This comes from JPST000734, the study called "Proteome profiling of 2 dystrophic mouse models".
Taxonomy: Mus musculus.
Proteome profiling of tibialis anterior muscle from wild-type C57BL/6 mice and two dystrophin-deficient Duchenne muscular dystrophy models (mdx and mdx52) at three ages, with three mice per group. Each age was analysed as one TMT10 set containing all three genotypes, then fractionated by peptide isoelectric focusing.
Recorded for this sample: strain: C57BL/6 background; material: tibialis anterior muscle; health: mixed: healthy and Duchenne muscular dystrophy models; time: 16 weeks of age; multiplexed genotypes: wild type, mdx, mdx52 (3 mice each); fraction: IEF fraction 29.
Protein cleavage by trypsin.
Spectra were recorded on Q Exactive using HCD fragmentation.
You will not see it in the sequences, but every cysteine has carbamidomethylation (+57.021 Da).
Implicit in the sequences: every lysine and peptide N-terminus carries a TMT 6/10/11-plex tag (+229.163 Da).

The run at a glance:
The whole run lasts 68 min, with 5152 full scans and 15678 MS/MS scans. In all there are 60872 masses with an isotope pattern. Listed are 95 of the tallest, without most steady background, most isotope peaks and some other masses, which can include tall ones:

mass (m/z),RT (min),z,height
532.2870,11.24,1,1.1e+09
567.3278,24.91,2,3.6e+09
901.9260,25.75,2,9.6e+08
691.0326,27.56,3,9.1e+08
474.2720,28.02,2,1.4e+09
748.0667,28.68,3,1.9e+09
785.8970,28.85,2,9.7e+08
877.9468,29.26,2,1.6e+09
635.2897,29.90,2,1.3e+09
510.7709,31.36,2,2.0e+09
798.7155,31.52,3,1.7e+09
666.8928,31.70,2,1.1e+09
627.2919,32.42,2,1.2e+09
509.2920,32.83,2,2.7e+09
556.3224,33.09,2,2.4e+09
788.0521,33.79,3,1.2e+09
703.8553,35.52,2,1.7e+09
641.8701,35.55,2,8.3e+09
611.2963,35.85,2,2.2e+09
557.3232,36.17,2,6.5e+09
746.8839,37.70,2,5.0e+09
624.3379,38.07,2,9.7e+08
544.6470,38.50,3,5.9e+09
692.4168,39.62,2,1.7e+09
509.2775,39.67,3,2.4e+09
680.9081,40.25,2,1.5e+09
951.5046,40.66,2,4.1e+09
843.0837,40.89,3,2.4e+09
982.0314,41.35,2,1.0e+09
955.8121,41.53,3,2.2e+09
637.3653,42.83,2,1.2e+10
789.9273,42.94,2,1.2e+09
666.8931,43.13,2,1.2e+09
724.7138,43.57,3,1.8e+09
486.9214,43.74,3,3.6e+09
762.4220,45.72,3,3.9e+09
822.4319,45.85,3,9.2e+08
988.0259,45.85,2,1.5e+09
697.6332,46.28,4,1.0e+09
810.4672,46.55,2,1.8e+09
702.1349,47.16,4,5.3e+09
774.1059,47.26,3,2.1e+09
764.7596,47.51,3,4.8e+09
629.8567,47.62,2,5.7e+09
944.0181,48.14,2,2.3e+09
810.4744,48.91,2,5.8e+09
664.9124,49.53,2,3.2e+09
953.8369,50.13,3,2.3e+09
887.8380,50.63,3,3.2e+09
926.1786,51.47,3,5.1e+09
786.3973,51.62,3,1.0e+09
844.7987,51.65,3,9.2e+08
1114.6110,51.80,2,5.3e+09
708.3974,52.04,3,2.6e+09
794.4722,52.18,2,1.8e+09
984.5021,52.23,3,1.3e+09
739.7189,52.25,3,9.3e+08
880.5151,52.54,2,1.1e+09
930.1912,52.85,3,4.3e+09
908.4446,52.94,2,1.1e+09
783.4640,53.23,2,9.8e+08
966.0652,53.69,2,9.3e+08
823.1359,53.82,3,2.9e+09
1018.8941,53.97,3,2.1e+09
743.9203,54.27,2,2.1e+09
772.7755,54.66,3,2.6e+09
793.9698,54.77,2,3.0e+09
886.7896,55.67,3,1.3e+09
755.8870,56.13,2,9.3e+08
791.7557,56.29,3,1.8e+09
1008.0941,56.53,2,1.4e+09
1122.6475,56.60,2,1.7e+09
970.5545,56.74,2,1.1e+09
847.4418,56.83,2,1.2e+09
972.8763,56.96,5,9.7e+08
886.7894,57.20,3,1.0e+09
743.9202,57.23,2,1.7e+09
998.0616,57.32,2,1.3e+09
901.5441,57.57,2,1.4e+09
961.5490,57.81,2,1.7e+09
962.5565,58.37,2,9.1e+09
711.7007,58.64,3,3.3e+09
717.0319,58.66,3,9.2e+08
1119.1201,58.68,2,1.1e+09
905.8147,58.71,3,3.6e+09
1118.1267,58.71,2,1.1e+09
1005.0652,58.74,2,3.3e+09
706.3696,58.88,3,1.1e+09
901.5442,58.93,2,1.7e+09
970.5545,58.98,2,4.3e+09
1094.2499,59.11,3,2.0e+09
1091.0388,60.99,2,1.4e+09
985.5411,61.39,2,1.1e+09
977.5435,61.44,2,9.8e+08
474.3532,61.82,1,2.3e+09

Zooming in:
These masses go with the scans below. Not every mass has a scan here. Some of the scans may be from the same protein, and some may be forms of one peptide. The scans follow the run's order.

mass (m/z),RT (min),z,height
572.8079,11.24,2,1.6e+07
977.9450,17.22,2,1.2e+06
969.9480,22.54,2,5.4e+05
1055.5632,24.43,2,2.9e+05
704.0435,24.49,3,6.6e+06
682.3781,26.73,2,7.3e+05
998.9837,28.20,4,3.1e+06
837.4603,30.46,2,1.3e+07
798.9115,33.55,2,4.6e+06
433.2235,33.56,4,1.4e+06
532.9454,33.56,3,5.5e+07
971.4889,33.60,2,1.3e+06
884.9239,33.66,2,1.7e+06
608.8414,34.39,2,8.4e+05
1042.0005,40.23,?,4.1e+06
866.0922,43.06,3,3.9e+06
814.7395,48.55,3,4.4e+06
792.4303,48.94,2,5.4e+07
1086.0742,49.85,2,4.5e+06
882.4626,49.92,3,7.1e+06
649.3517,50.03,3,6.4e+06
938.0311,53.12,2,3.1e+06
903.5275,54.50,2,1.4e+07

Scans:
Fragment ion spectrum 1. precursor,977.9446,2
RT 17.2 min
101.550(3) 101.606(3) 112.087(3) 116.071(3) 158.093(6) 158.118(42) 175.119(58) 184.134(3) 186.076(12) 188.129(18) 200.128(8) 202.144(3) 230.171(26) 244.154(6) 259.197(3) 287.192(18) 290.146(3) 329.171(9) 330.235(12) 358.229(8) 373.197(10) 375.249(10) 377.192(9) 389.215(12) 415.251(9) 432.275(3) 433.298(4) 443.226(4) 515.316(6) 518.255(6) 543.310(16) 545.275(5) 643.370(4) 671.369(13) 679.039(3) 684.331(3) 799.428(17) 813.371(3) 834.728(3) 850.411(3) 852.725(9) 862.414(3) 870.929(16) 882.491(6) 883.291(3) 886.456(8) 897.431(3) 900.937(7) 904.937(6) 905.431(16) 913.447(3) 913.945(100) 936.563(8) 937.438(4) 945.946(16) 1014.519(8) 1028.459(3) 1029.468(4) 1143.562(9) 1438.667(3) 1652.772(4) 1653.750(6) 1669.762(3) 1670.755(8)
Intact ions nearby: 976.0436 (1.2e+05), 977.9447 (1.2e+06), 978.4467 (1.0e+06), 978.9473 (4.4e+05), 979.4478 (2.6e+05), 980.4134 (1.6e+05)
Ion assignments:
| m/z | ion |
|---|---|
| 175.119 | y1 +R |
| 290.146 | y2 +D |
| 389.215 | y3 +V |
| 518.255 | y4 +E |
| 287.192 | b1 +G |
| 358.229 | b2 +A |
| 415.251 | b3 +G |
| 543.310 | b4 +Q |
| 671.369 | b5 +Q |
| 799.428 | b6 +Q |
| 886.456 | b7 +S |
| 1014.519 | b8 +Q |
| 1143.562 | b9 +E |
| 158.093 | y1-NH3 |
| 259.197 | a1 |
| 330.235 | a2 |
| 515.316 | a4 |
| 643.370 | a5 |
| 945.946 | precursor-CH4SO^2 |
| 112.087 | imm R-NH3 |
| 230.171 | whole tag |
Proposed sequence: GAGQQQSQEM(ox)M(ox)EVDR
Estimated confidence: 99%
Lower-ranked matches: none in contention
From: Protein phosphatase 1 regulatory subunit 7 (Ppp1r7, Q3UM45)

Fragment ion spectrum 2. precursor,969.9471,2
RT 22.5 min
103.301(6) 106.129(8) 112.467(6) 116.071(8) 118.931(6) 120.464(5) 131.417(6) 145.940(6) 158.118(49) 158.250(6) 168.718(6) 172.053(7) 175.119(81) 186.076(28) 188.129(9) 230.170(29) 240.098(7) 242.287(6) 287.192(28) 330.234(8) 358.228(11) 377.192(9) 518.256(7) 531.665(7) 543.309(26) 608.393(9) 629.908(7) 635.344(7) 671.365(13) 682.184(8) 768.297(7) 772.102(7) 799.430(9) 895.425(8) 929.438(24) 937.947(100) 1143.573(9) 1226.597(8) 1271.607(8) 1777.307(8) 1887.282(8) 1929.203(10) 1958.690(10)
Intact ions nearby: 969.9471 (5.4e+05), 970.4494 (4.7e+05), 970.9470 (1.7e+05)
Ion assignments:
| m/z | ion |
|---|---|
| 175.119 | y1 +R |
| 518.256 | y4 +EVD |
| 287.192 | b1 +G |
| 358.228 | b2 +A |
| 543.309 | b4 +GQ |
| 671.365 | b5 +Q |
| 799.430 | b6 +Q |
| 1143.573 | b9 +SQE |
| 330.234 | a2 |
| 937.947 | precursor-CH4SO^2 |
| 230.170 | whole tag |
Proposed sequence: GAGQQQSQEMM(ox)EVDR
Estimated confidence: 50%
Lower-ranked matches: GAGQQQSQEM(ox)MEVDR (50%)
Same sequence; the site is what is uncertain.
From: Protein phosphatase 1 regulatory subunit 7 (Ppp1r7, Q3UM45)

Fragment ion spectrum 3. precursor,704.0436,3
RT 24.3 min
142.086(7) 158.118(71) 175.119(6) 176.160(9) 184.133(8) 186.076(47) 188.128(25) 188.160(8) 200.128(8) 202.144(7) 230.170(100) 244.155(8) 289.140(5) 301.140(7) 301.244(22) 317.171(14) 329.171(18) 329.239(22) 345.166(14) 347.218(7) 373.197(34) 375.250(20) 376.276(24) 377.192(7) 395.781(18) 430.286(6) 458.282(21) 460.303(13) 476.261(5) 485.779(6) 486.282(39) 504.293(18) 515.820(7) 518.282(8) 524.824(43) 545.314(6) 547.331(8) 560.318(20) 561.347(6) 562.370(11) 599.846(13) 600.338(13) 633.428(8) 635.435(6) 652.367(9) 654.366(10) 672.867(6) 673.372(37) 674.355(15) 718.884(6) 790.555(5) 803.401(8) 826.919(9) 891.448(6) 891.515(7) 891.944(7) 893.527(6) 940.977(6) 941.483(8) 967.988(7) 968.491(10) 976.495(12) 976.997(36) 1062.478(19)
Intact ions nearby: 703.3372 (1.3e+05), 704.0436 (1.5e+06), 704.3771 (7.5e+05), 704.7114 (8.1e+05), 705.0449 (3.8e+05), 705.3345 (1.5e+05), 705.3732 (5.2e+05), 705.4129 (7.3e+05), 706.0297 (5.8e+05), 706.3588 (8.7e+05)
Ion assignments:
| m/z | ion |
|---|---|
| 376.276 | y1 +K |
| 790.555 | y3 +GK |
| 395.781 | y3^2 |
| 460.303 | y4^2 +E |
| 524.824 | y5^2 +E |
| 654.366 | y8^2 +SGD |
| 718.884 | y9^2 +E |
| 826.919 | y11^2 +SE |
| 891.448 | y12^2 +E |
| 329.239 | b1 +V |
| 458.282 | b2 +E |
| 545.314 | b3 +S |
| 674.355 | b4 +E |
| 803.401 | b5 +E |
| 1062.478 | b8 +SGD |
| 515.820 | y5-H2O^2 |
| 301.244 | a1 |
| 430.286 | a2 |
| 673.372 | int EEGK |
| 230.170 | whole tag |
| 891.944 | y12^2 M+1 |
Proposed sequence: VESEESGDEEGKK
Estimated confidence: 99%
Lower-ranked matches: none in contention
From: Protein phosphatase 1 regulatory subunit 7 (Ppp1r7, Q3UM45)

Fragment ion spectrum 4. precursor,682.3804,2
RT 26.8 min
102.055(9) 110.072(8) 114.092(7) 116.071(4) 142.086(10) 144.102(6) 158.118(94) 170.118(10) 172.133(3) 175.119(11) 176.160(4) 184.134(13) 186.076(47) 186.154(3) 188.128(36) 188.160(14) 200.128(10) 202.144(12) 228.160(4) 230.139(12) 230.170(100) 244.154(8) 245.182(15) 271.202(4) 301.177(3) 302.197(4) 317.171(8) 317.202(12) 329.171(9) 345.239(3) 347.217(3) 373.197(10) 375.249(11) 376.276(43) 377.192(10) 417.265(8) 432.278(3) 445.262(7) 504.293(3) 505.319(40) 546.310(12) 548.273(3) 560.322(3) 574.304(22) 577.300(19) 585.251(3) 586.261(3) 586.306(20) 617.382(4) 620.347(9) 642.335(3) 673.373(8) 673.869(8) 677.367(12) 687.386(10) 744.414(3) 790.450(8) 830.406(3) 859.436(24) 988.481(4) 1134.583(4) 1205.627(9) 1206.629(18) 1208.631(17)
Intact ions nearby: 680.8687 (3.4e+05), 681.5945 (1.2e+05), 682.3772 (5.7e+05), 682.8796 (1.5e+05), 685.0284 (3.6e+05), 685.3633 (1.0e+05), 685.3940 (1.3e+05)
Ion assignments:
| m/z | ion |
|---|---|
| 376.276 | y1 +K |
| 505.319 | y2 +E |
| 620.347 | y3 +D |
| 677.367 | y4 +G |
| 790.450 | y5 +L |
| 317.202 | b1 +S |
| 445.262 | b2 +Q |
| 574.304 | b3 +E |
| 687.386 | b4 +L |
| 744.414 | b5 +G |
| 859.436 | b6 +D |
| 988.481 | b7 +E |
| 417.265 | a2 |
| 546.310 | a3 |
| 673.373 | precursor-H2O^2 |
| 673.869 | precursor-NH3^2 |
| 102.055 | imm E |
| 230.170 | whole tag |
Proposed sequence: SQELGDEK
Estimated confidence: 99%
Lower-ranked matches: none in contention
From: Inhibitor of growth protein 1 (Ing1, Q9QXV3) (or a close relative)

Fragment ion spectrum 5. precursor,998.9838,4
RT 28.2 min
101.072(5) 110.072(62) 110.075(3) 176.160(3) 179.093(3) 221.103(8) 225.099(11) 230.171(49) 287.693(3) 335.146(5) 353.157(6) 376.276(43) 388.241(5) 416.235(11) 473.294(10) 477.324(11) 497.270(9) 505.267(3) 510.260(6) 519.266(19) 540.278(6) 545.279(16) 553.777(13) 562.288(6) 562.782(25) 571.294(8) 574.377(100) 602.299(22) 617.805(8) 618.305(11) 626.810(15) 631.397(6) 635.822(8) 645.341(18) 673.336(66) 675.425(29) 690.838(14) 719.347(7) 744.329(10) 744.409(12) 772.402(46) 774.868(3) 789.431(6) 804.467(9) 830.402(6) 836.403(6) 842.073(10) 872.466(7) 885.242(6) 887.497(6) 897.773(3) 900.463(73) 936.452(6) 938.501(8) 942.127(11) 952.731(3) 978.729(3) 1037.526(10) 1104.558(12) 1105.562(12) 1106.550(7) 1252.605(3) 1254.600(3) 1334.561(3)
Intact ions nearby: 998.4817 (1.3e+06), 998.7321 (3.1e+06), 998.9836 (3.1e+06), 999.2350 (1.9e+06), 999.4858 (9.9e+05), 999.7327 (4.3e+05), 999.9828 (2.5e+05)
Ion assignments:
| m/z | ion |
|---|---|
| 376.276 | y1 +K |
| 477.324 | y2 +T |
| 574.377 | y3 +P |
| 287.693 | y3^2 |
| 675.425 | y4 +T |
| 804.467 | y5 +E |
| 416.235 | b2 +GE |
| 545.279 | b3 +E |
| 602.299 | b4 +G |
| 673.336 | b5 +A |
| 772.402 | b6 +V |
| 900.463 | b7 +Q |
| 1037.526 | b8 +H |
| 519.266 | b8^2 |
| 562.782 | b9^2 +S |
| 1252.605 | b10 +Q |
| 626.810 | b10^2 |
| 690.838 | b11^2 +Q |
| 719.347 | b12^2 +G |
| 842.073 | b19^3 |
| 1104.558 | y8-CH4SO |
| 510.260 | b8-H2O^2 |
| 1106.550 | b9-H2O |
| 553.777 | b9-H2O^2 |
| 617.805 | b10-H2O^2 |
| 774.868 | b13-NH3^2 |
| 388.241 | a2 |
| 645.341 | a5 |
| 744.409 | a6 |
| 872.466 | a7 |
| 225.099 | int HS |
| 335.146 | int QHS-H2O |
| 353.157 | int QHS |
| 473.294 | int DK |
| 101.072 | imm Q |
| 110.072 | imm H |
| 230.171 | whole tag |
| 618.305 | b10-H2O^2 M+1 |
| 1105.562 | y8-CH4SO M+1 |
Proposed sequence: GEEGAVQHSQQGQENQDKDIADGCM(ox)ETPTK isolated at M+2
Estimated confidence: 95%
Lower-ranked matches: none in contention
From: AHNAK nucleoprotein 2 (Ahnak2, A0A7N9VR94)

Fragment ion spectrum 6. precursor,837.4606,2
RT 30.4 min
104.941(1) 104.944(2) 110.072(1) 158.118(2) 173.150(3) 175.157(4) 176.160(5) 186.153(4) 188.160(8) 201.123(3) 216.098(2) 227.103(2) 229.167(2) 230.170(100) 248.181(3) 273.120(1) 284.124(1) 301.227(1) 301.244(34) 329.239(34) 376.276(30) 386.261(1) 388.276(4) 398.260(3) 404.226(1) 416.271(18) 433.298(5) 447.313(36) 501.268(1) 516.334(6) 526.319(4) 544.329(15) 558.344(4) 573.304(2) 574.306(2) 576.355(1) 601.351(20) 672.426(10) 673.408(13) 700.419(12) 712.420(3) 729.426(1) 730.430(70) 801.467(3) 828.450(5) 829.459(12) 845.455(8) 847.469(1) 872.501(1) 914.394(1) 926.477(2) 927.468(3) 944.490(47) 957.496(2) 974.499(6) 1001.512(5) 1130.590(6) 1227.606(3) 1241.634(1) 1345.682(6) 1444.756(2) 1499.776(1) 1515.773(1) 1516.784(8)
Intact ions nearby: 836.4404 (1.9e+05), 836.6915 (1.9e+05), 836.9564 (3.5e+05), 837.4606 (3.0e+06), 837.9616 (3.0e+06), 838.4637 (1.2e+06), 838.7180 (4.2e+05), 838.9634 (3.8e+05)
Ion assignments:
| m/z | ion |
|---|---|
| 376.276 | y1 +K |
| 447.313 | y2 +A |
| 576.355 | y3 +E |
| 673.408 | y4 +P |
| 730.430 | y5 +G |
| 845.455 | y6 +D |
| 974.499 | y7 +E |
| 1130.590 | y9 +GV |
| 1345.682 | y11 +SQ |
| 329.239 | b1 +V |
| 416.271 | b2 +S |
| 544.329 | b3 +Q |
| 601.351 | b4 +G |
| 700.419 | b5 +V |
| 829.459 | b6 +E |
| 944.490 | b7 +D |
| 1001.512 | b8 +G |
| 1227.606 | b10 +PE |
| 558.344 | y3-H2O |
| 712.420 | y5-H2O |
| 398.260 | b2-H2O |
| 526.319 | b3-H2O |
| 926.477 | b7-H2O |
| 927.468 | b7-NH3 |
| 301.244 | a1 |
| 388.276 | a2 |
| 516.334 | a3 |
| 672.426 | a5 |
| 801.467 | a6 |
| 828.450 | precursor-H2O^2 |
| 216.098 | int SQ |
| 227.103 | int PE |
| 273.120 | int SQG |
| 284.124 | int GPE |
| 230.170 | whole tag |
Proposed sequence: VSQGVEDGPEAK
Estimated confidence: 99%
Lower-ranked matches: none in contention
From: SUMO-activating enzyme subunit 1 (Sae1, Q9R1T2)

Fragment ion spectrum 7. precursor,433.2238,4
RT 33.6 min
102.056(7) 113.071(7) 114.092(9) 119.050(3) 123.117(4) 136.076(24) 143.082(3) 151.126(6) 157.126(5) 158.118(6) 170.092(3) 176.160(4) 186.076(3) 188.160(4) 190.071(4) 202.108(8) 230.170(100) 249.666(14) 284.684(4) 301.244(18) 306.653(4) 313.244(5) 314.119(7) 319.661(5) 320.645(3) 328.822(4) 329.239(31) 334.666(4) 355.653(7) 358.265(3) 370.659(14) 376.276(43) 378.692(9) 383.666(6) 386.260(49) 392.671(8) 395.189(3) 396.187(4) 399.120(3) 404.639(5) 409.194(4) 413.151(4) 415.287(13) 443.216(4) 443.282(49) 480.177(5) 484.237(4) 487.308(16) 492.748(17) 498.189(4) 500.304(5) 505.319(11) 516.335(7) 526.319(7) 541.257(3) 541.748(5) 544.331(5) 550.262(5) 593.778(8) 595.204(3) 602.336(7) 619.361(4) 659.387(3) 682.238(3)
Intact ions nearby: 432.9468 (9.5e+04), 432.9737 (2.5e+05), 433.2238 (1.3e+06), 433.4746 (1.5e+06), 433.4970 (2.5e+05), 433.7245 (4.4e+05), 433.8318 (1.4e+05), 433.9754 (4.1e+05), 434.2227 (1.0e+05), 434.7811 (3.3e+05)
Ion assignments:
| m/z | ion |
|---|---|
| 376.276 | y1 +K |
| 505.319 | y2 +E |
| 619.361 | y3 +N |
| 443.216 | y5^2 +E(ca)V |
| 492.748 | y6^2 +V |
| 550.262 | y7^2 +D |
| 593.778 | y8^2 +S |
| 329.239 | b1 +V |
| 386.260 | b2 +G |
| 443.282 | b3 +G |
| 544.331 | b4 +T |
| 487.308 | y2-H2O |
| 602.336 | y3-NH3 |
| 484.237 | y6-NH3^2 |
| 541.257 | y7-H2O^2 |
| 541.748 | y7-NH3^2 |
| 526.319 | b4-H2O |
| 301.244 | a1 |
| 358.265 | a2 |
| 415.287 | a3 |
| 516.335 | a4 |
| 480.177 | int VE(ca)VN |
| 102.056 | imm E |
| 230.170 | whole tag |
Proposed sequence: VGGTSDVEVNEK with a calcium ion in place of two protons (+37.947 Da) (unlocalised)
Estimated confidence: 90%
Lower-ranked matches: none in contention
From: 60 kDa heat shock protein, mitochondrial (Hspd1, P63038)

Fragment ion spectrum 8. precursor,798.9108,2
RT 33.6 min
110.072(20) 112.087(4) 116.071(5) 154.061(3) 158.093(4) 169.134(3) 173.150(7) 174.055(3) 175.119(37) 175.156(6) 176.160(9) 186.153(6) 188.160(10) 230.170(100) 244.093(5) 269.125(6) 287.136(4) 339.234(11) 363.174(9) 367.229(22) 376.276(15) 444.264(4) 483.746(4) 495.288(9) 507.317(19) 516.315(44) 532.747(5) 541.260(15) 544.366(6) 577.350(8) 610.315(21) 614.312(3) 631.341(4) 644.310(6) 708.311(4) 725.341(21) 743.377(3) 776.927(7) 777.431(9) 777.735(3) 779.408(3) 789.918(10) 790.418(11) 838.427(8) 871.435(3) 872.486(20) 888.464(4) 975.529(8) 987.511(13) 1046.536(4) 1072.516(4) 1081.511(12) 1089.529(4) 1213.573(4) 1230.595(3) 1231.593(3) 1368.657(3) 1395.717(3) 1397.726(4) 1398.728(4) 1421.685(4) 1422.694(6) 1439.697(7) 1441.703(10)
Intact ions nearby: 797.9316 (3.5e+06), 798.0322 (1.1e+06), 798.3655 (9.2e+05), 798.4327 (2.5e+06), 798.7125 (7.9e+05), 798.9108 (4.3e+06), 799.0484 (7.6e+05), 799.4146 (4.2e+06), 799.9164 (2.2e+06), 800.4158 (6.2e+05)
Ion assignments:
| m/z | ion |
|---|---|
| 175.119 | y1 +R |
| 516.315 | y4 +VIE |
| 631.341 | y5 +D |
| 872.486 | y7 +LQ |
| 987.511 | y8 +D |
| 1230.595 | y10 +QD |
| 367.229 | b1 +H |
| 495.288 | b2 +Q |
| 610.315 | b3 +D |
| 725.341 | b4 +D |
| 838.427 | b5 +L |
| 483.746 | b6^2 +Q |
| 1081.511 | b7 +D |
| 541.260 | b7^2 |
| 158.093 | y1-NH3 |
| 287.136 | y2-NH3 |
| 614.312 | y5-NH3 |
| 1213.573 | y10-NH3 |
| 708.311 | b4-NH3 |
| 532.747 | b7-NH3^2 |
| 339.234 | a1 |
| 244.093 | int QD |
| 110.072 | imm H |
| 112.087 | imm R-NH3 |
| 230.170 | whole tag |
| 1231.593 | y10 M+1 |
Proposed sequence: HQDDLQDVIER
Estimated confidence: 99%
Lower-ranked matches: none in contention
From: Deoxyribonuclease TATDN1 (Tatdn1, Q6P8M1)

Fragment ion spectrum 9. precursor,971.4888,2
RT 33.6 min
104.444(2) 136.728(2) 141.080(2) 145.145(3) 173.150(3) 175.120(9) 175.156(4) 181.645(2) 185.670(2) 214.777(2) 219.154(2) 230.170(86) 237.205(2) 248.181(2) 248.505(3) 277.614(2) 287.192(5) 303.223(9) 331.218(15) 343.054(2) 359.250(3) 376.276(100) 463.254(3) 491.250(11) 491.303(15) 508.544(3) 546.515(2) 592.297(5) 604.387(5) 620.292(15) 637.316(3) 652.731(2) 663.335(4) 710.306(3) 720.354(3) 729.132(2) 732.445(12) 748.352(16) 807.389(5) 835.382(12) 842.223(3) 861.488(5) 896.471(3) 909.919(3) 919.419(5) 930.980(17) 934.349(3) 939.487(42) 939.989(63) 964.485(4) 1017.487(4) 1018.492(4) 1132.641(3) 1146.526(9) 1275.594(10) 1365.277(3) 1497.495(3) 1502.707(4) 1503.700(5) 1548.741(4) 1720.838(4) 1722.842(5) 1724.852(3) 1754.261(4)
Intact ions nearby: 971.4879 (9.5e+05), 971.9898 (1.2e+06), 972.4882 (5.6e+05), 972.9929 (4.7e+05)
Ion assignments:
| m/z | ion |
|---|---|
| 376.276 | y1 +K |
| 491.303 | y2 +D |
| 604.387 | y3 +L |
| 732.445 | y4 +Q |
| 861.488 | y5 +E |
| 331.218 | b1 +T |
| 491.250 | b2 +C |
| 620.292 | b3 +E |
| 748.352 | b4 +Q |
| 835.382 | b5 +S |
| 359.250 | y1-NH3 |
| 1017.487 | b7-CH4SO |
| 1146.526 | b8-CH4SO |
| 1502.707 | b11-CH4SO |
| 303.223 | a1 |
| 463.254 | a2 |
| 592.297 | a3 |
| 720.354 | a4 |
| 807.389 | a5 |
| 939.487 | precursor-CH4SO^2 |
| 230.170 | whole tag |
| 939.989 | precursor-CH4SO^2 M+1 |
| 1018.492 | b7-CH4SO M+1 |
| 1503.700 | b11-CH4SO M+1 |
Proposed sequence: TCEQSM(ox)VEQLDK
Estimated confidence: 99%
Lower-ranked matches: none in contention
From: BRCA2 and CDKN1A-interacting protein (Bccip, Q9CWI3)

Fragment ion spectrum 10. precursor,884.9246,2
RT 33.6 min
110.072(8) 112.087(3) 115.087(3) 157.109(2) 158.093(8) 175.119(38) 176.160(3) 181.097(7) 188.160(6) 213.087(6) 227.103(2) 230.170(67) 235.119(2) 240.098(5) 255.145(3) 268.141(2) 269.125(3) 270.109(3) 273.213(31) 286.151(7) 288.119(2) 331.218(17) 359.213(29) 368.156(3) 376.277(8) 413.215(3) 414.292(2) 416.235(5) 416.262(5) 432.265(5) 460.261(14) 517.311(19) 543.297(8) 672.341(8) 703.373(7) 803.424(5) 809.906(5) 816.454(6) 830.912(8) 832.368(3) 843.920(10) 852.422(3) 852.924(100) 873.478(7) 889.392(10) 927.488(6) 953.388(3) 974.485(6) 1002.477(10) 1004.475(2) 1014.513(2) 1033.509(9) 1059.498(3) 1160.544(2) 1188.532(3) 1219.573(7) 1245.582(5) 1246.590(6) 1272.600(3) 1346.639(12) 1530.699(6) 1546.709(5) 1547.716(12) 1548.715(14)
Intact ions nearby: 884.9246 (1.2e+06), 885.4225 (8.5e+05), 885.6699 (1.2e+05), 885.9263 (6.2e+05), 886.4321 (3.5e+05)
Ion assignments:
| m/z | ion |
|---|---|
| 175.119 | y1 +R |
| 416.262 | y3 +LQ |
| 517.311 | y4 +T |
| 703.373 | y6 +GE |
| 816.454 | y7 +L |
| 873.478 | y8 +G |
| 1033.509 | y9 +C |
| 359.213 | b1 +E |
| 460.261 | b2 +T |
| 953.388 | b6 |
| 157.109 | y1-H2O |
| 158.093 | y1-NH3 |
| 286.151 | y2-NH3 |
| 1245.582 | y11-CH4SO |
| 1346.639 | y12-CH4SO |
| 543.297 | b3-CH4SO |
| 672.341 | b4-CH4SO |
| 832.368 | b5-CH4SO |
| 889.392 | b6-CH4SO |
| 1002.477 | b7-CH4SO |
| 1059.498 | b8-CH4SO |
| 1188.532 | b9-CH4SO |
| 331.218 | a1 |
| 432.265 | a2 |
| 852.924 | precursor-CH4SO^2 |
| 270.109 | int GET-H2O |
| 288.119 | int GET |
| 112.087 | imm R-NH3 |
| 230.170 | whole tag |
| 1246.590 | y11-CH4SO M+1 |
Proposed sequence: ETM(ox)ECGLGETLQR
Estimated confidence: 99%
Lower-ranked matches: none in contention
From: Biogenesis of lysosome-related organelles complex 1 subunit 5 (Bloc1s5, Q8R015)

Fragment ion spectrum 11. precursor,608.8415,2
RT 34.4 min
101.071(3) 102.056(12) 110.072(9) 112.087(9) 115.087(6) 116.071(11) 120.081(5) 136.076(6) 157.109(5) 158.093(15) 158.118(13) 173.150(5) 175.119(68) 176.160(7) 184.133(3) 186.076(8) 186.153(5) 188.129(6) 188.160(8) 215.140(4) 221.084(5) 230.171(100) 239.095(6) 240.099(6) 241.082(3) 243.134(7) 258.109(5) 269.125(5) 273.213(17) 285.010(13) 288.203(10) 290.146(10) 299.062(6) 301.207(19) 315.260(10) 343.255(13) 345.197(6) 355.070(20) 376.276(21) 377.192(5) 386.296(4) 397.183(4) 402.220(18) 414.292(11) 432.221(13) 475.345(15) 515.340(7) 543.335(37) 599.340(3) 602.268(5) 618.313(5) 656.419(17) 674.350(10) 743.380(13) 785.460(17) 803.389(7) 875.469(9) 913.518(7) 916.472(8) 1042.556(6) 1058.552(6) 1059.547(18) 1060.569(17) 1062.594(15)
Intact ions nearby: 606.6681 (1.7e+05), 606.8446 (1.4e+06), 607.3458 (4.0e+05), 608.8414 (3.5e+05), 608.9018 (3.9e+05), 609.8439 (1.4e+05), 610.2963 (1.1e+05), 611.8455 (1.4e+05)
Ion assignments:
| m/z | ion |
|---|---|
| 175.119 | y1 +R |
| 432.221 | y3 +QE |
| 674.350 | y5 +LE |
| 803.389 | y6 +E |
| 916.472 | y7 +L |
| 301.207 | b1 +A |
| 414.292 | b2 +L |
| 543.335 | b3 +E |
| 656.419 | b4 +L |
| 785.460 | b5 +E |
| 913.518 | b6 +Q |
| 1042.556 | b7 +E |
| 157.109 | y1-H2O |
| 158.093 | y1-NH3 |
| 273.213 | a1 |
| 386.296 | a2 |
| 515.340 | a3 |
| 101.071 | imm Q |
| 102.056 | imm E |
| 112.087 | imm R-NH3 |
| 230.171 | whole tag |
Proposed sequence: ALELEQER
Estimated confidence: 99%
Lower-ranked matches: none in contention
From: Moesin (Msn, P26041) (or a close relative)

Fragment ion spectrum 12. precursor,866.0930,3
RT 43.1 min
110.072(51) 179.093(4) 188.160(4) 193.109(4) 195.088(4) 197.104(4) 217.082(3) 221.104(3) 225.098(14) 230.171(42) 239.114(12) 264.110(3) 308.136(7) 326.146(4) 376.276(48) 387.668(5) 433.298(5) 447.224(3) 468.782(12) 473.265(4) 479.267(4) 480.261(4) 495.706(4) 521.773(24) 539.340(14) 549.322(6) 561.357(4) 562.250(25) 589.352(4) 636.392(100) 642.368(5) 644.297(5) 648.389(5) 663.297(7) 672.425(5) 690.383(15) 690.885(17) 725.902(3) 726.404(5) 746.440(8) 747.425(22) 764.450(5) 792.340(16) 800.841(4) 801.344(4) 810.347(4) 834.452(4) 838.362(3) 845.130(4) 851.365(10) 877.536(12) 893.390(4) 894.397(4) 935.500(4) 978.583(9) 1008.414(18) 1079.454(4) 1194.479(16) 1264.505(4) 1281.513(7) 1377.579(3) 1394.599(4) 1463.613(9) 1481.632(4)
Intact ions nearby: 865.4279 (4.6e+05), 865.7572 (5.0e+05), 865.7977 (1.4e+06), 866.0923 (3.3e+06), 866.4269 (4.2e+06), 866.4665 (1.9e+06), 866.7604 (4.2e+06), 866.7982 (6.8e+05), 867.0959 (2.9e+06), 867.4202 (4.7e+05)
Ion assignments:
| m/z | ion |
|---|---|
| 376.276 | y1 +K |
| 539.340 | y2 +Y |
| 636.392 | y3 +P |
| 764.450 | y4 +Q |
| 877.536 | y5 +L |
| 978.583 | y6 +T |
| 447.224 | b2 +GC |
| 562.250 | b3 +D |
| 663.297 | b4 +T |
| 792.340 | b5 +E |
| 893.390 | b6 +T |
| 1008.414 | b7 +D |
| 1079.454 | b8 +A |
| 1194.479 | b9 +D |
| 1281.513 | b10 +S |
| 1394.599 | b11 +L |
| 1481.632 | b12 +S |
| 746.440 | y4-H2O |
| 747.425 | y4-NH3 |
| 549.322 | y7-H2O^2 |
| 1463.613 | b12-H2O |
| 800.841 | b13-H2O^2 |
| 851.365 | b14-H2O^2 |
| 197.104 | int SH-CO |
| 217.082 | int DT |
| 221.104 | int HT-H2O |
| 225.098 | int SH |
| 239.114 | int HT |
| 308.136 | int SHT-H2O |
| 326.146 | int SHT |
| 480.261 | int HTLQ |
| 110.072 | imm H |
| 230.171 | whole tag |
| 801.344 | b13-H2O^2 M+1 |
| 894.397 | b6 M+1 |
Proposed sequence: GCDTETDADSLSHTLQPYK
Estimated confidence: 99%
Lower-ranked matches: none in contention
From: Microtubule-actin cross-linking factor 1, isoforms 1/2/3/4 (Macf1, Q9QXZ0)

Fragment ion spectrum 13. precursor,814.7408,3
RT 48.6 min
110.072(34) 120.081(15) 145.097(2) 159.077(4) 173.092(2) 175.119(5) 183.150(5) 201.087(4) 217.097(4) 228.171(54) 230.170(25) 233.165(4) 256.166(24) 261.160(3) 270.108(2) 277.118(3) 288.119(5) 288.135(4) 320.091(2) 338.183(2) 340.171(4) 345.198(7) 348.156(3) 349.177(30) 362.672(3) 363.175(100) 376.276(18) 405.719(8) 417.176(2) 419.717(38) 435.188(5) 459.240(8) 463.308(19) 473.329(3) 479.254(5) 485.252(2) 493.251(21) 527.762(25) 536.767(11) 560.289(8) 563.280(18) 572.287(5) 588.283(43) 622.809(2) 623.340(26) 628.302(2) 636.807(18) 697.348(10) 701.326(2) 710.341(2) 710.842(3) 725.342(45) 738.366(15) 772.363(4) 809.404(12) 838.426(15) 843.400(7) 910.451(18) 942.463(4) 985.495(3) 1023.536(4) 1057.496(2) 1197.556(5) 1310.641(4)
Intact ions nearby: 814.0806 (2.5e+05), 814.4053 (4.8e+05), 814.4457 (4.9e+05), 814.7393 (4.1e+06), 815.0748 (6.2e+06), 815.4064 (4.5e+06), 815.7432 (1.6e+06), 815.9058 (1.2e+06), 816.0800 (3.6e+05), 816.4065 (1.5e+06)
Ion assignments:
| m/z | ion |
|---|---|
| 376.276 | y1 +K |
| 463.308 | y2 +S |
| 623.340 | y3 +C |
| 738.366 | y4 +D |
| 809.404 | y5 +A |
| 910.451 | y6 +T |
| 1023.536 | y7 +I |
| 345.198 | b1 +D |
| 459.240 | b2 +N |
| 588.283 | b3 +E |
| 725.342 | b4 +H |
| 363.175 | b4^2 |
| 838.426 | b5 +I |
| 419.717 | b5^2 |
| 985.495 | b6 +F |
| 493.251 | b6^2 |
| 536.767 | b7^2 +S |
| 572.287 | b8^2 +A |
| 636.807 | b9^2 +E |
| 710.341 | b10^2 +F |
| 527.762 | b7-H2O^2 |
| 563.280 | b8-H2O^2 |
| 560.289 | a3 |
| 697.348 | a4 |
| 145.097 | int TA-CO |
| 159.077 | int SA |
| 173.092 | int TA |
| 201.087 | int AE |
| 233.165 | int IF-CO |
| 261.160 | int IF |
| 270.108 | int SAE-H2O |
| 277.118 | int EF |
| 288.119 | int SAE |
| 348.156 | int AEF |
| 435.188 | int FSAE |
| 485.252 | int HIFS |
| 110.072 | imm H |
| 120.081 | imm F |
| 230.170 | whole tag |
| 710.842 | b10^2 M+1 |
Proposed sequence: DNEHIFSAEFITADCSK
Estimated confidence: 99%
Lower-ranked matches: none in contention
From: mRNA cap guanine-N(7) methyltransferase (Rnmt, Q9D0L8)

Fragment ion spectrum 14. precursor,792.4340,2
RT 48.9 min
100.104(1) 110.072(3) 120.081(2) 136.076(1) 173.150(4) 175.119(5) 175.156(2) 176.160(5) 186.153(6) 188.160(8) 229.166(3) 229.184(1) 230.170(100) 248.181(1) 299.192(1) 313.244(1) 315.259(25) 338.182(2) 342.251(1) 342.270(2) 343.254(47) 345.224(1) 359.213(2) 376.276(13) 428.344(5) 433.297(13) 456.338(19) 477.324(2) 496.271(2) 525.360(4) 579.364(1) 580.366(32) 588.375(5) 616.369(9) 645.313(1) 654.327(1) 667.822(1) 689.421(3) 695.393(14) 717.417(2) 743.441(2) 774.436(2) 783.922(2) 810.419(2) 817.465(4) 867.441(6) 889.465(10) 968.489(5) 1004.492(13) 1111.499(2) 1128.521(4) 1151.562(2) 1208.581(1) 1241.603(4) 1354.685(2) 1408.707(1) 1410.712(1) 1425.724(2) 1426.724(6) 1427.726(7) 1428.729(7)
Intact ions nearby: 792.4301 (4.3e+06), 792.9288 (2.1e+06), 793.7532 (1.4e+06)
Ion assignments:
| m/z | ion |
|---|---|
| 376.276 | y1 +K |
| 433.297 | y2 +G |
| 580.366 | y3 +F |
| 695.393 | y4 +D |
| 810.419 | y5 +D |
| 867.441 | y6 +G |
| 968.489 | y7 +T |
| 1128.521 | y8 +C |
| 1241.603 | y9 +L |
| 343.254 | b1 +L |
| 456.338 | b2 +L |
| 616.369 | b3 +C |
| 717.417 | b4 +T |
| 774.436 | b5 +G |
| 889.465 | b6 +D |
| 1004.492 | b7 +D |
| 1151.562 | b8 +F |
| 1208.581 | b9 +G |
| 1111.499 | y8-NH3 |
| 315.259 | a1 |
| 428.344 | a2 |
| 588.375 | a3 |
| 689.421 | a4 |
| 783.922 | precursor-NH3^2 |
| 120.081 | imm F |
| 230.170 | whole tag |
Proposed sequence: LLCTGDDFGK
Estimated confidence: 99%
Lower-ranked matches: none in contention
From: Echinoderm microtubule-associated protein-like 1 (Eml1, Q05BC3)

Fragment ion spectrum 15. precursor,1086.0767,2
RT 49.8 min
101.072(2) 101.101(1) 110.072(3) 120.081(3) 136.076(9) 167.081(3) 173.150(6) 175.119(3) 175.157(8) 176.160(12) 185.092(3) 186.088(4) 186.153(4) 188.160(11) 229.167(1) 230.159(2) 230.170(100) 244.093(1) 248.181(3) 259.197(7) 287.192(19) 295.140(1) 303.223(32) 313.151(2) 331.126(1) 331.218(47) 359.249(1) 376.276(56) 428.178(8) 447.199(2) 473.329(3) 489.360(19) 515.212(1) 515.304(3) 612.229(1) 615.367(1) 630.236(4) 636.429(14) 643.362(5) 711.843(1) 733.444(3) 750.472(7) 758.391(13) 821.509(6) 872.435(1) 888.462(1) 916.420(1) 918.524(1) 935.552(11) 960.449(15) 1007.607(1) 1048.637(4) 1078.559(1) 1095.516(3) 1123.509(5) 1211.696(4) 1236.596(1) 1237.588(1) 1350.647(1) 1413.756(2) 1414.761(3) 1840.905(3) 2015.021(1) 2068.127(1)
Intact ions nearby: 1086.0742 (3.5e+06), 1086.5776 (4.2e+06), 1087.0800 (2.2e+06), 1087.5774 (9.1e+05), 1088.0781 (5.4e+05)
Ion assignments:
| m/z | ion |
|---|---|
| 376.276 | y1 +K |
| 489.360 | y2 +I |
| 636.429 | y3 +F |
| 750.472 | y4 +N |
| 821.509 | y5 +A |
| 935.552 | y6 +N |
| 1048.637 | y7 +I |
| 1211.696 | y8 +Y |
| 1413.756 | y10 +SD |
| 872.435 | y13^2 +SQD |
| 331.218 | b1 +T |
| 515.304 | b3 +PS |
| 643.362 | b4 +Q |
| 758.391 | b5 +D |
| 960.449 | b7 +SD |
| 1123.509 | b8 +Y |
| 1236.596 | b9 +I |
| 1350.647 | b10 +N |
| 359.249 | y1-NH3 |
| 733.444 | y4-NH3 |
| 918.524 | y6-NH3 |
| 303.223 | a1 |
| 615.367 | a4 |
| 1095.516 | a8 |
| 167.081 | int PS-H2O |
| 185.092 | int PS |
| 186.088 | int NA |
| 244.093 | int QD |
| 295.140 | int PSQ-H2O |
| 313.151 | int PSQ |
| 331.126 | int SQD |
| 428.178 | int PSQD |
| 447.199 | int NANF |
| 515.212 | int PSQDS |
| 630.236 | int PSQDSD |
| 101.072 | imm Q |
| 120.081 | imm F |
| 136.076 | imm Y |
| 230.170 | whole tag |
Proposed sequence: TPSQDSDYINANFIK
Estimated confidence: 99%
Lower-ranked matches: none in contention
From: Tyrosine-protein phosphatase non-receptor type 12 (Ptpn12, P35831)

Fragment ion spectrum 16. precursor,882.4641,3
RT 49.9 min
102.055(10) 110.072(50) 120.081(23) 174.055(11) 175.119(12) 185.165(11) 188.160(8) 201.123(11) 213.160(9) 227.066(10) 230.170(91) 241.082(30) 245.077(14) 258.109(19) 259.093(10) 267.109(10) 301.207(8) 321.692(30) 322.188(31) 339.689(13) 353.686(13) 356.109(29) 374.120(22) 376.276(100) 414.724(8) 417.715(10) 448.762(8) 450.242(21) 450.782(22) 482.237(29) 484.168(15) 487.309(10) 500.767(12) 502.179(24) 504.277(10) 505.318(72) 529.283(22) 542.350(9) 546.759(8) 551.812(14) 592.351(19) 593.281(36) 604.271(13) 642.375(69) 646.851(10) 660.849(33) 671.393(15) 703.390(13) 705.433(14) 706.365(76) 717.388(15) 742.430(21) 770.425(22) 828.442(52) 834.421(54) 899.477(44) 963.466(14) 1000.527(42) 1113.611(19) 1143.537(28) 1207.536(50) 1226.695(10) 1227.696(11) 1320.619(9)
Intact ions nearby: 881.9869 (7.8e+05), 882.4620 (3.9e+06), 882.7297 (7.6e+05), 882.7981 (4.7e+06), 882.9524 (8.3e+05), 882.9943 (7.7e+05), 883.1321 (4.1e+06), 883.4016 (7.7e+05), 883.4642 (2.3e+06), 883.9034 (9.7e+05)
Ion assignments:
| m/z | ion |
|---|---|
| 376.276 | y1 +K |
| 505.318 | y2 +E |
| 642.375 | y3 +H |
| 321.692 | y3^2 |
| 828.442 | y5 +GE |
| 414.724 | y5^2 |
| 899.477 | y6 +A |
| 450.242 | y6^2 |
| 1000.527 | y7 +T |
| 500.767 | y7^2 |
| 1113.611 | y8 +L |
| 1226.695 | y9 +L |
| 593.281 | b3 +SM(ox)E |
| 706.365 | b4 +I |
| 834.421 | b5 +Q |
| 963.466 | b6 +E |
| 1207.536 | b8 +ED |
| 1320.619 | b9 +I |
| 487.309 | y2-H2O |
| 529.283 | b3-CH4SO |
| 770.425 | b5-CH4SO |
| 1143.537 | b8-CH4SO |
| 185.165 | int IV-CO |
| 213.160 | int IV |
| 227.066 | int ED-H2O |
| 241.082 | int EE-H2O |
| 245.077 | int ED |
| 258.109 | int QE |
| 259.093 | int EE |
| 267.109 | int EH |
| 356.109 | int EED-H2O |
| 374.120 | int EED |
| 502.179 | int QEED |
| 102.055 | imm E |
| 110.072 | imm H |
| 230.170 | whole tag |
| 1227.696 | y9 M+1 |
Proposed sequence: SM(ox)EIQEEDIVLLTAGEHEK
Estimated confidence: 99%
Lower-ranked matches: none in contention
From: Aspartate--tRNA ligase, mitochondrial (Dars2, Q8BIP0)

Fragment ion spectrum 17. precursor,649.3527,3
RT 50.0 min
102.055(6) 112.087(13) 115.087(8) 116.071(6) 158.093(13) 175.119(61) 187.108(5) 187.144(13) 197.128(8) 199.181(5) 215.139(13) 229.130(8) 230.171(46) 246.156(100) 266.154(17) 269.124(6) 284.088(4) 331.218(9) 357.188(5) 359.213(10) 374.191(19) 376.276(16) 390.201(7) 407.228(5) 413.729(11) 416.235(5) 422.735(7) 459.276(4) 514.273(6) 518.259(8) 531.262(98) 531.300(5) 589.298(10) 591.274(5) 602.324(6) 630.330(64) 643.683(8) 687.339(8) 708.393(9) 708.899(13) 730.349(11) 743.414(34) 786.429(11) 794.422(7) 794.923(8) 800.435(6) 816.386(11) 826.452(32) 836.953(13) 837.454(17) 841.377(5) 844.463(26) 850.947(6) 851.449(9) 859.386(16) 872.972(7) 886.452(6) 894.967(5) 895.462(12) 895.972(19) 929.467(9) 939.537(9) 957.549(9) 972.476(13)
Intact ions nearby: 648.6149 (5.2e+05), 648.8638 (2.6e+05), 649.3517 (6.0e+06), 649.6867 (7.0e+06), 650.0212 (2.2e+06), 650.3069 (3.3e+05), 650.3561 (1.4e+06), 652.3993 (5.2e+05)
Ion assignments:
| m/z | ion |
|---|---|
| 175.119 | y1 +R |
| 246.156 | y2 +A |
| 531.300 | y4 +RE |
| 266.154 | y4^2 |
| 374.191 | y6^2 +SE |
| 602.324 | y10^2 |
| 708.393 | y12^2 +VL |
| 794.422 | y14^2 +GD |
| 359.213 | b1 +E |
| 416.235 | b2 +G |
| 531.262 | b3 +D |
| 630.330 | b4 +V |
| 743.414 | b5 +L |
| 844.463 | b6 +T |
| 957.549 | b7 +L |
| 786.429 | b12^2 |
| 850.947 | b13^2 +E |
| 158.093 | y1-NH3 |
| 229.130 | y2-NH3 |
| 357.188 | y3-H2O |
| 514.273 | y4-NH3 |
| 730.349 | y6-NH3 |
| 859.386 | y7-NH3 |
| 972.476 | y8-NH3 |
| 826.452 | b6-H2O |
| 939.537 | b7-H2O |
| 331.218 | a1 |
| 643.683 | precursor-NH3^3 |
| 187.144 | int LT-CO |
| 197.128 | int LT-H2O |
| 215.139 | int LT |
| 102.055 | imm E |
| 112.087 | imm R-NH3 |
| 230.171 | whole tag |
| 708.899 | y12^2 M+1 |
| 794.923 | y14^2 M+1 |
| 851.449 | b13^2 M+1 |
Proposed sequence: EGDVLTLLESEREAR
Estimated confidence: 99%
Lower-ranked matches: none in contention
From: Small ribosomal subunit protein eS28 (Rps28, P62858)

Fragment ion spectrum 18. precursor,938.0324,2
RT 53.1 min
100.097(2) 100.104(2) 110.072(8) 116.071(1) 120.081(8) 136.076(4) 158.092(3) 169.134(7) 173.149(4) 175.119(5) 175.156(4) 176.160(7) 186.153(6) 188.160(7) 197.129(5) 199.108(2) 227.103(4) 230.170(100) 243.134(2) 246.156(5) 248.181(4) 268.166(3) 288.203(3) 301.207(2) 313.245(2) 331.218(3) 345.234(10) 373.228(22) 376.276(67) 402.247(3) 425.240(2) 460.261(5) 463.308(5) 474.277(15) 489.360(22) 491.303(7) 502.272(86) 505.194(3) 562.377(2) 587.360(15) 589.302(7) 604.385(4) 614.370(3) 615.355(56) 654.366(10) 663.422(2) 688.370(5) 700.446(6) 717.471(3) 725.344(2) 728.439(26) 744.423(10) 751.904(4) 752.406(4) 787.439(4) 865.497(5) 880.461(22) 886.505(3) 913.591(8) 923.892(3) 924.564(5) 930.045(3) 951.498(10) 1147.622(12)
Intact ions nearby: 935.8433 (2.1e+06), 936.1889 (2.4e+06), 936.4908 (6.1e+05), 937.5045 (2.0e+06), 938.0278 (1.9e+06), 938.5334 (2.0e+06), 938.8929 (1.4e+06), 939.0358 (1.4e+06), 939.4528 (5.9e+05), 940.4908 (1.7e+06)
Ion assignments:
| m/z | ion |
|---|---|
| 376.276 | y1 +K |
| 491.303 | y2 +D |
| 654.366 | y3 +Y |
| 880.461 | y5 +PE |
| 951.498 | y6 +A |
| 1147.622 | y8 +PV |
| 373.228 | b1 +E(me) |
| 502.272 | b2 +E |
| 615.355 | b3 +I |
| 728.439 | b4 +I |
| 924.564 | b6 +PV |
| 345.234 | a1 |
| 474.277 | a2 |
| 587.360 | a3 |
| 700.446 | a4 |
| 169.134 | int PV-CO |
| 197.129 | int PV |
| 199.108 | int PE-CO |
| 227.103 | int PE |
| 243.134 | int EI |
| 268.166 | int PVA |
| 505.194 | int PEYD |
| 136.076 | imm Y |
| 230.170 | whole tag |
Proposed sequence: E(me)EIIPVAPEYDK
Estimated confidence: 90%
Lower-ranked matches: none in contention
From: Medium-chain specific acyl-CoA dehydrogenase, mitochondrial (Acadm, P45952)

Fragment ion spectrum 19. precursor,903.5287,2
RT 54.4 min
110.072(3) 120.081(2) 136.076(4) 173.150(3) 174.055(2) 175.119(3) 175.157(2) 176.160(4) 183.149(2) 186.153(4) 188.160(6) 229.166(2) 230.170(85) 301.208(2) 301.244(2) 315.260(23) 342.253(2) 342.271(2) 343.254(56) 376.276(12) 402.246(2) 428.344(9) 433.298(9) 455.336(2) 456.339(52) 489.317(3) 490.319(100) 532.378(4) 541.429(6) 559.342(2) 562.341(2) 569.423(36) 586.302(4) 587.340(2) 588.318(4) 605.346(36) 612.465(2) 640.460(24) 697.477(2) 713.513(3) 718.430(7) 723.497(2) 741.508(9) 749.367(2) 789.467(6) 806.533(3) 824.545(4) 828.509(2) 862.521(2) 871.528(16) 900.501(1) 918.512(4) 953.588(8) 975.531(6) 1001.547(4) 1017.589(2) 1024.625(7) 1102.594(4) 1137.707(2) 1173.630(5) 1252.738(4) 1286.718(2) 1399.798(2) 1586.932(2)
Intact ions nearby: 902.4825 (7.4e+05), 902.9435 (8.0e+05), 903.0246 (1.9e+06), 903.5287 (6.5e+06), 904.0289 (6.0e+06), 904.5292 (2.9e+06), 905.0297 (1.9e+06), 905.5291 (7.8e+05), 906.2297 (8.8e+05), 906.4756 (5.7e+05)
Ion assignments:
| m/z | ion |
|---|---|
| 376.276 | y1 +K |
| 433.298 | y2 +G |
| 490.319 | y3 +G |
| 605.346 | y4 +N(deam) |
| 718.430 | y5 +L |
| 789.467 | y6 +A |
| 918.512 | y7 +E |
| 343.254 | b1 +L |
| 456.339 | b2 +L |
| 569.423 | b3 +L |
| 640.460 | b4 +A |
| 741.508 | b5 +T |
| 1017.589 | b7 +M(ox)E |
| 587.340 | y4-H2O |
| 588.318 | y4-NH3 |
| 900.501 | y7-H2O |
| 1001.547 | y8-CH4SO |
| 1102.594 | y9-CH4SO |
| 1173.630 | y10-CH4SO |
| 1286.718 | y11-CH4SO |
| 1399.798 | y12-CH4SO |
| 723.497 | b5-H2O |
| 824.545 | b6-CH4SO |
| 953.588 | b7-CH4SO |
| 1024.625 | b8-CH4SO |
| 1137.707 | b9-CH4SO |
| 1252.738 | b10-CH4SO |
| 315.260 | a1 |
| 428.344 | a2 |
| 541.429 | a3 |
| 612.465 | a4 |
| 713.513 | a5 |
| 871.528 | precursor-CH4SO^2 |
| 230.170 | whole tag |
Proposed sequence: LLLATM(ox)EALN(deam)GGK
Estimated confidence: 99%
Lower-ranked matches: none in contention
From: Aldehyde dehydrogenase 1A1 (Aldh1a1, P24549)

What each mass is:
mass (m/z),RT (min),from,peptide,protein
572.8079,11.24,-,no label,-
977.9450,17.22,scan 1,GAGQQQSQEM(ox)M(ox)EVDR,Ppp1r7
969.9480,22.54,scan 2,GAGQQQSQEMM(ox)EVDR (site uncertain),Ppp1r7
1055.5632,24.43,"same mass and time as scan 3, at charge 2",VESEESGDEEGKK,Ppp1r7
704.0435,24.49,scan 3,VESEESGDEEGKK,Ppp1r7
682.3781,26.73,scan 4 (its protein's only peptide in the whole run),SQELGDEK,Ing1 (or a close relative) (rests on one peptide)
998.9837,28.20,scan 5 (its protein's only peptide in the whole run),GEEGAVQHSQQGQENQDKDIADGCM(ox)ETPTK isolated at M+2,Ahnak2 (rests on one peptide)
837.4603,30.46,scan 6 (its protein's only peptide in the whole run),VSQGVEDGPEAK,Sae1 (rests on one peptide)
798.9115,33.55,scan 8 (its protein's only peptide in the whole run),HQDDLQDVIER,Tatdn1 (rests on one peptide)
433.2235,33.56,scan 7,VGGTSDVEVNEK with a calcium ion in place of two protons (+37.947 Da) (unlocalised),Hspd1
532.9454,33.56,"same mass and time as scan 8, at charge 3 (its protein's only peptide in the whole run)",HQDDLQDVIER,Tatdn1 (rests on one peptide)
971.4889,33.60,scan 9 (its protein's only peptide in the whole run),TCEQSM(ox)VEQLDK,Bccip (rests on one peptide)
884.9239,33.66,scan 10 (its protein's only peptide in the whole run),ETM(ox)ECGLGETLQR,Bloc1s5 (rests on one peptide)
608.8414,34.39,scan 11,ALELEQER,Msn (or a close relative)
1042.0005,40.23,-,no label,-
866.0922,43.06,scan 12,GCDTETDADSLSHTLQPYK,Macf1
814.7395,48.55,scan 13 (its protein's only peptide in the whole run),DNEHIFSAEFITADCSK,Rnmt (rests on one peptide)
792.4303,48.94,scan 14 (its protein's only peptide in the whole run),LLCTGDDFGK,Eml1 (rests on one peptide)
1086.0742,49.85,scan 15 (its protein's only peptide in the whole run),TPSQDSDYINANFIK,Ptpn12 (rests on one peptide)
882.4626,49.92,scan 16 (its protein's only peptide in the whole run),SM(ox)EIQEEDIVLLTAGEHEK,Dars2 (rests on one peptide)
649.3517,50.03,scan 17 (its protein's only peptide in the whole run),EGDVLTLLESEREAR,Rps28 (rests on one peptide)
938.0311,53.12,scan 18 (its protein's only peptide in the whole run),E(me)EIIPVAPEYDK,Acadm (rests on one peptide)
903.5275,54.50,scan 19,LLLATM(ox)EALN(deam)GGK,Aldh1a1

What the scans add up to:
- Scans 1, 2 and 3: 2 peptides of Protein phosphatase 1 regulatory subunit 7 (Ppp1r7, Q3UM45). These scans cover residues 6-20 and 22-34 of its 361 residues.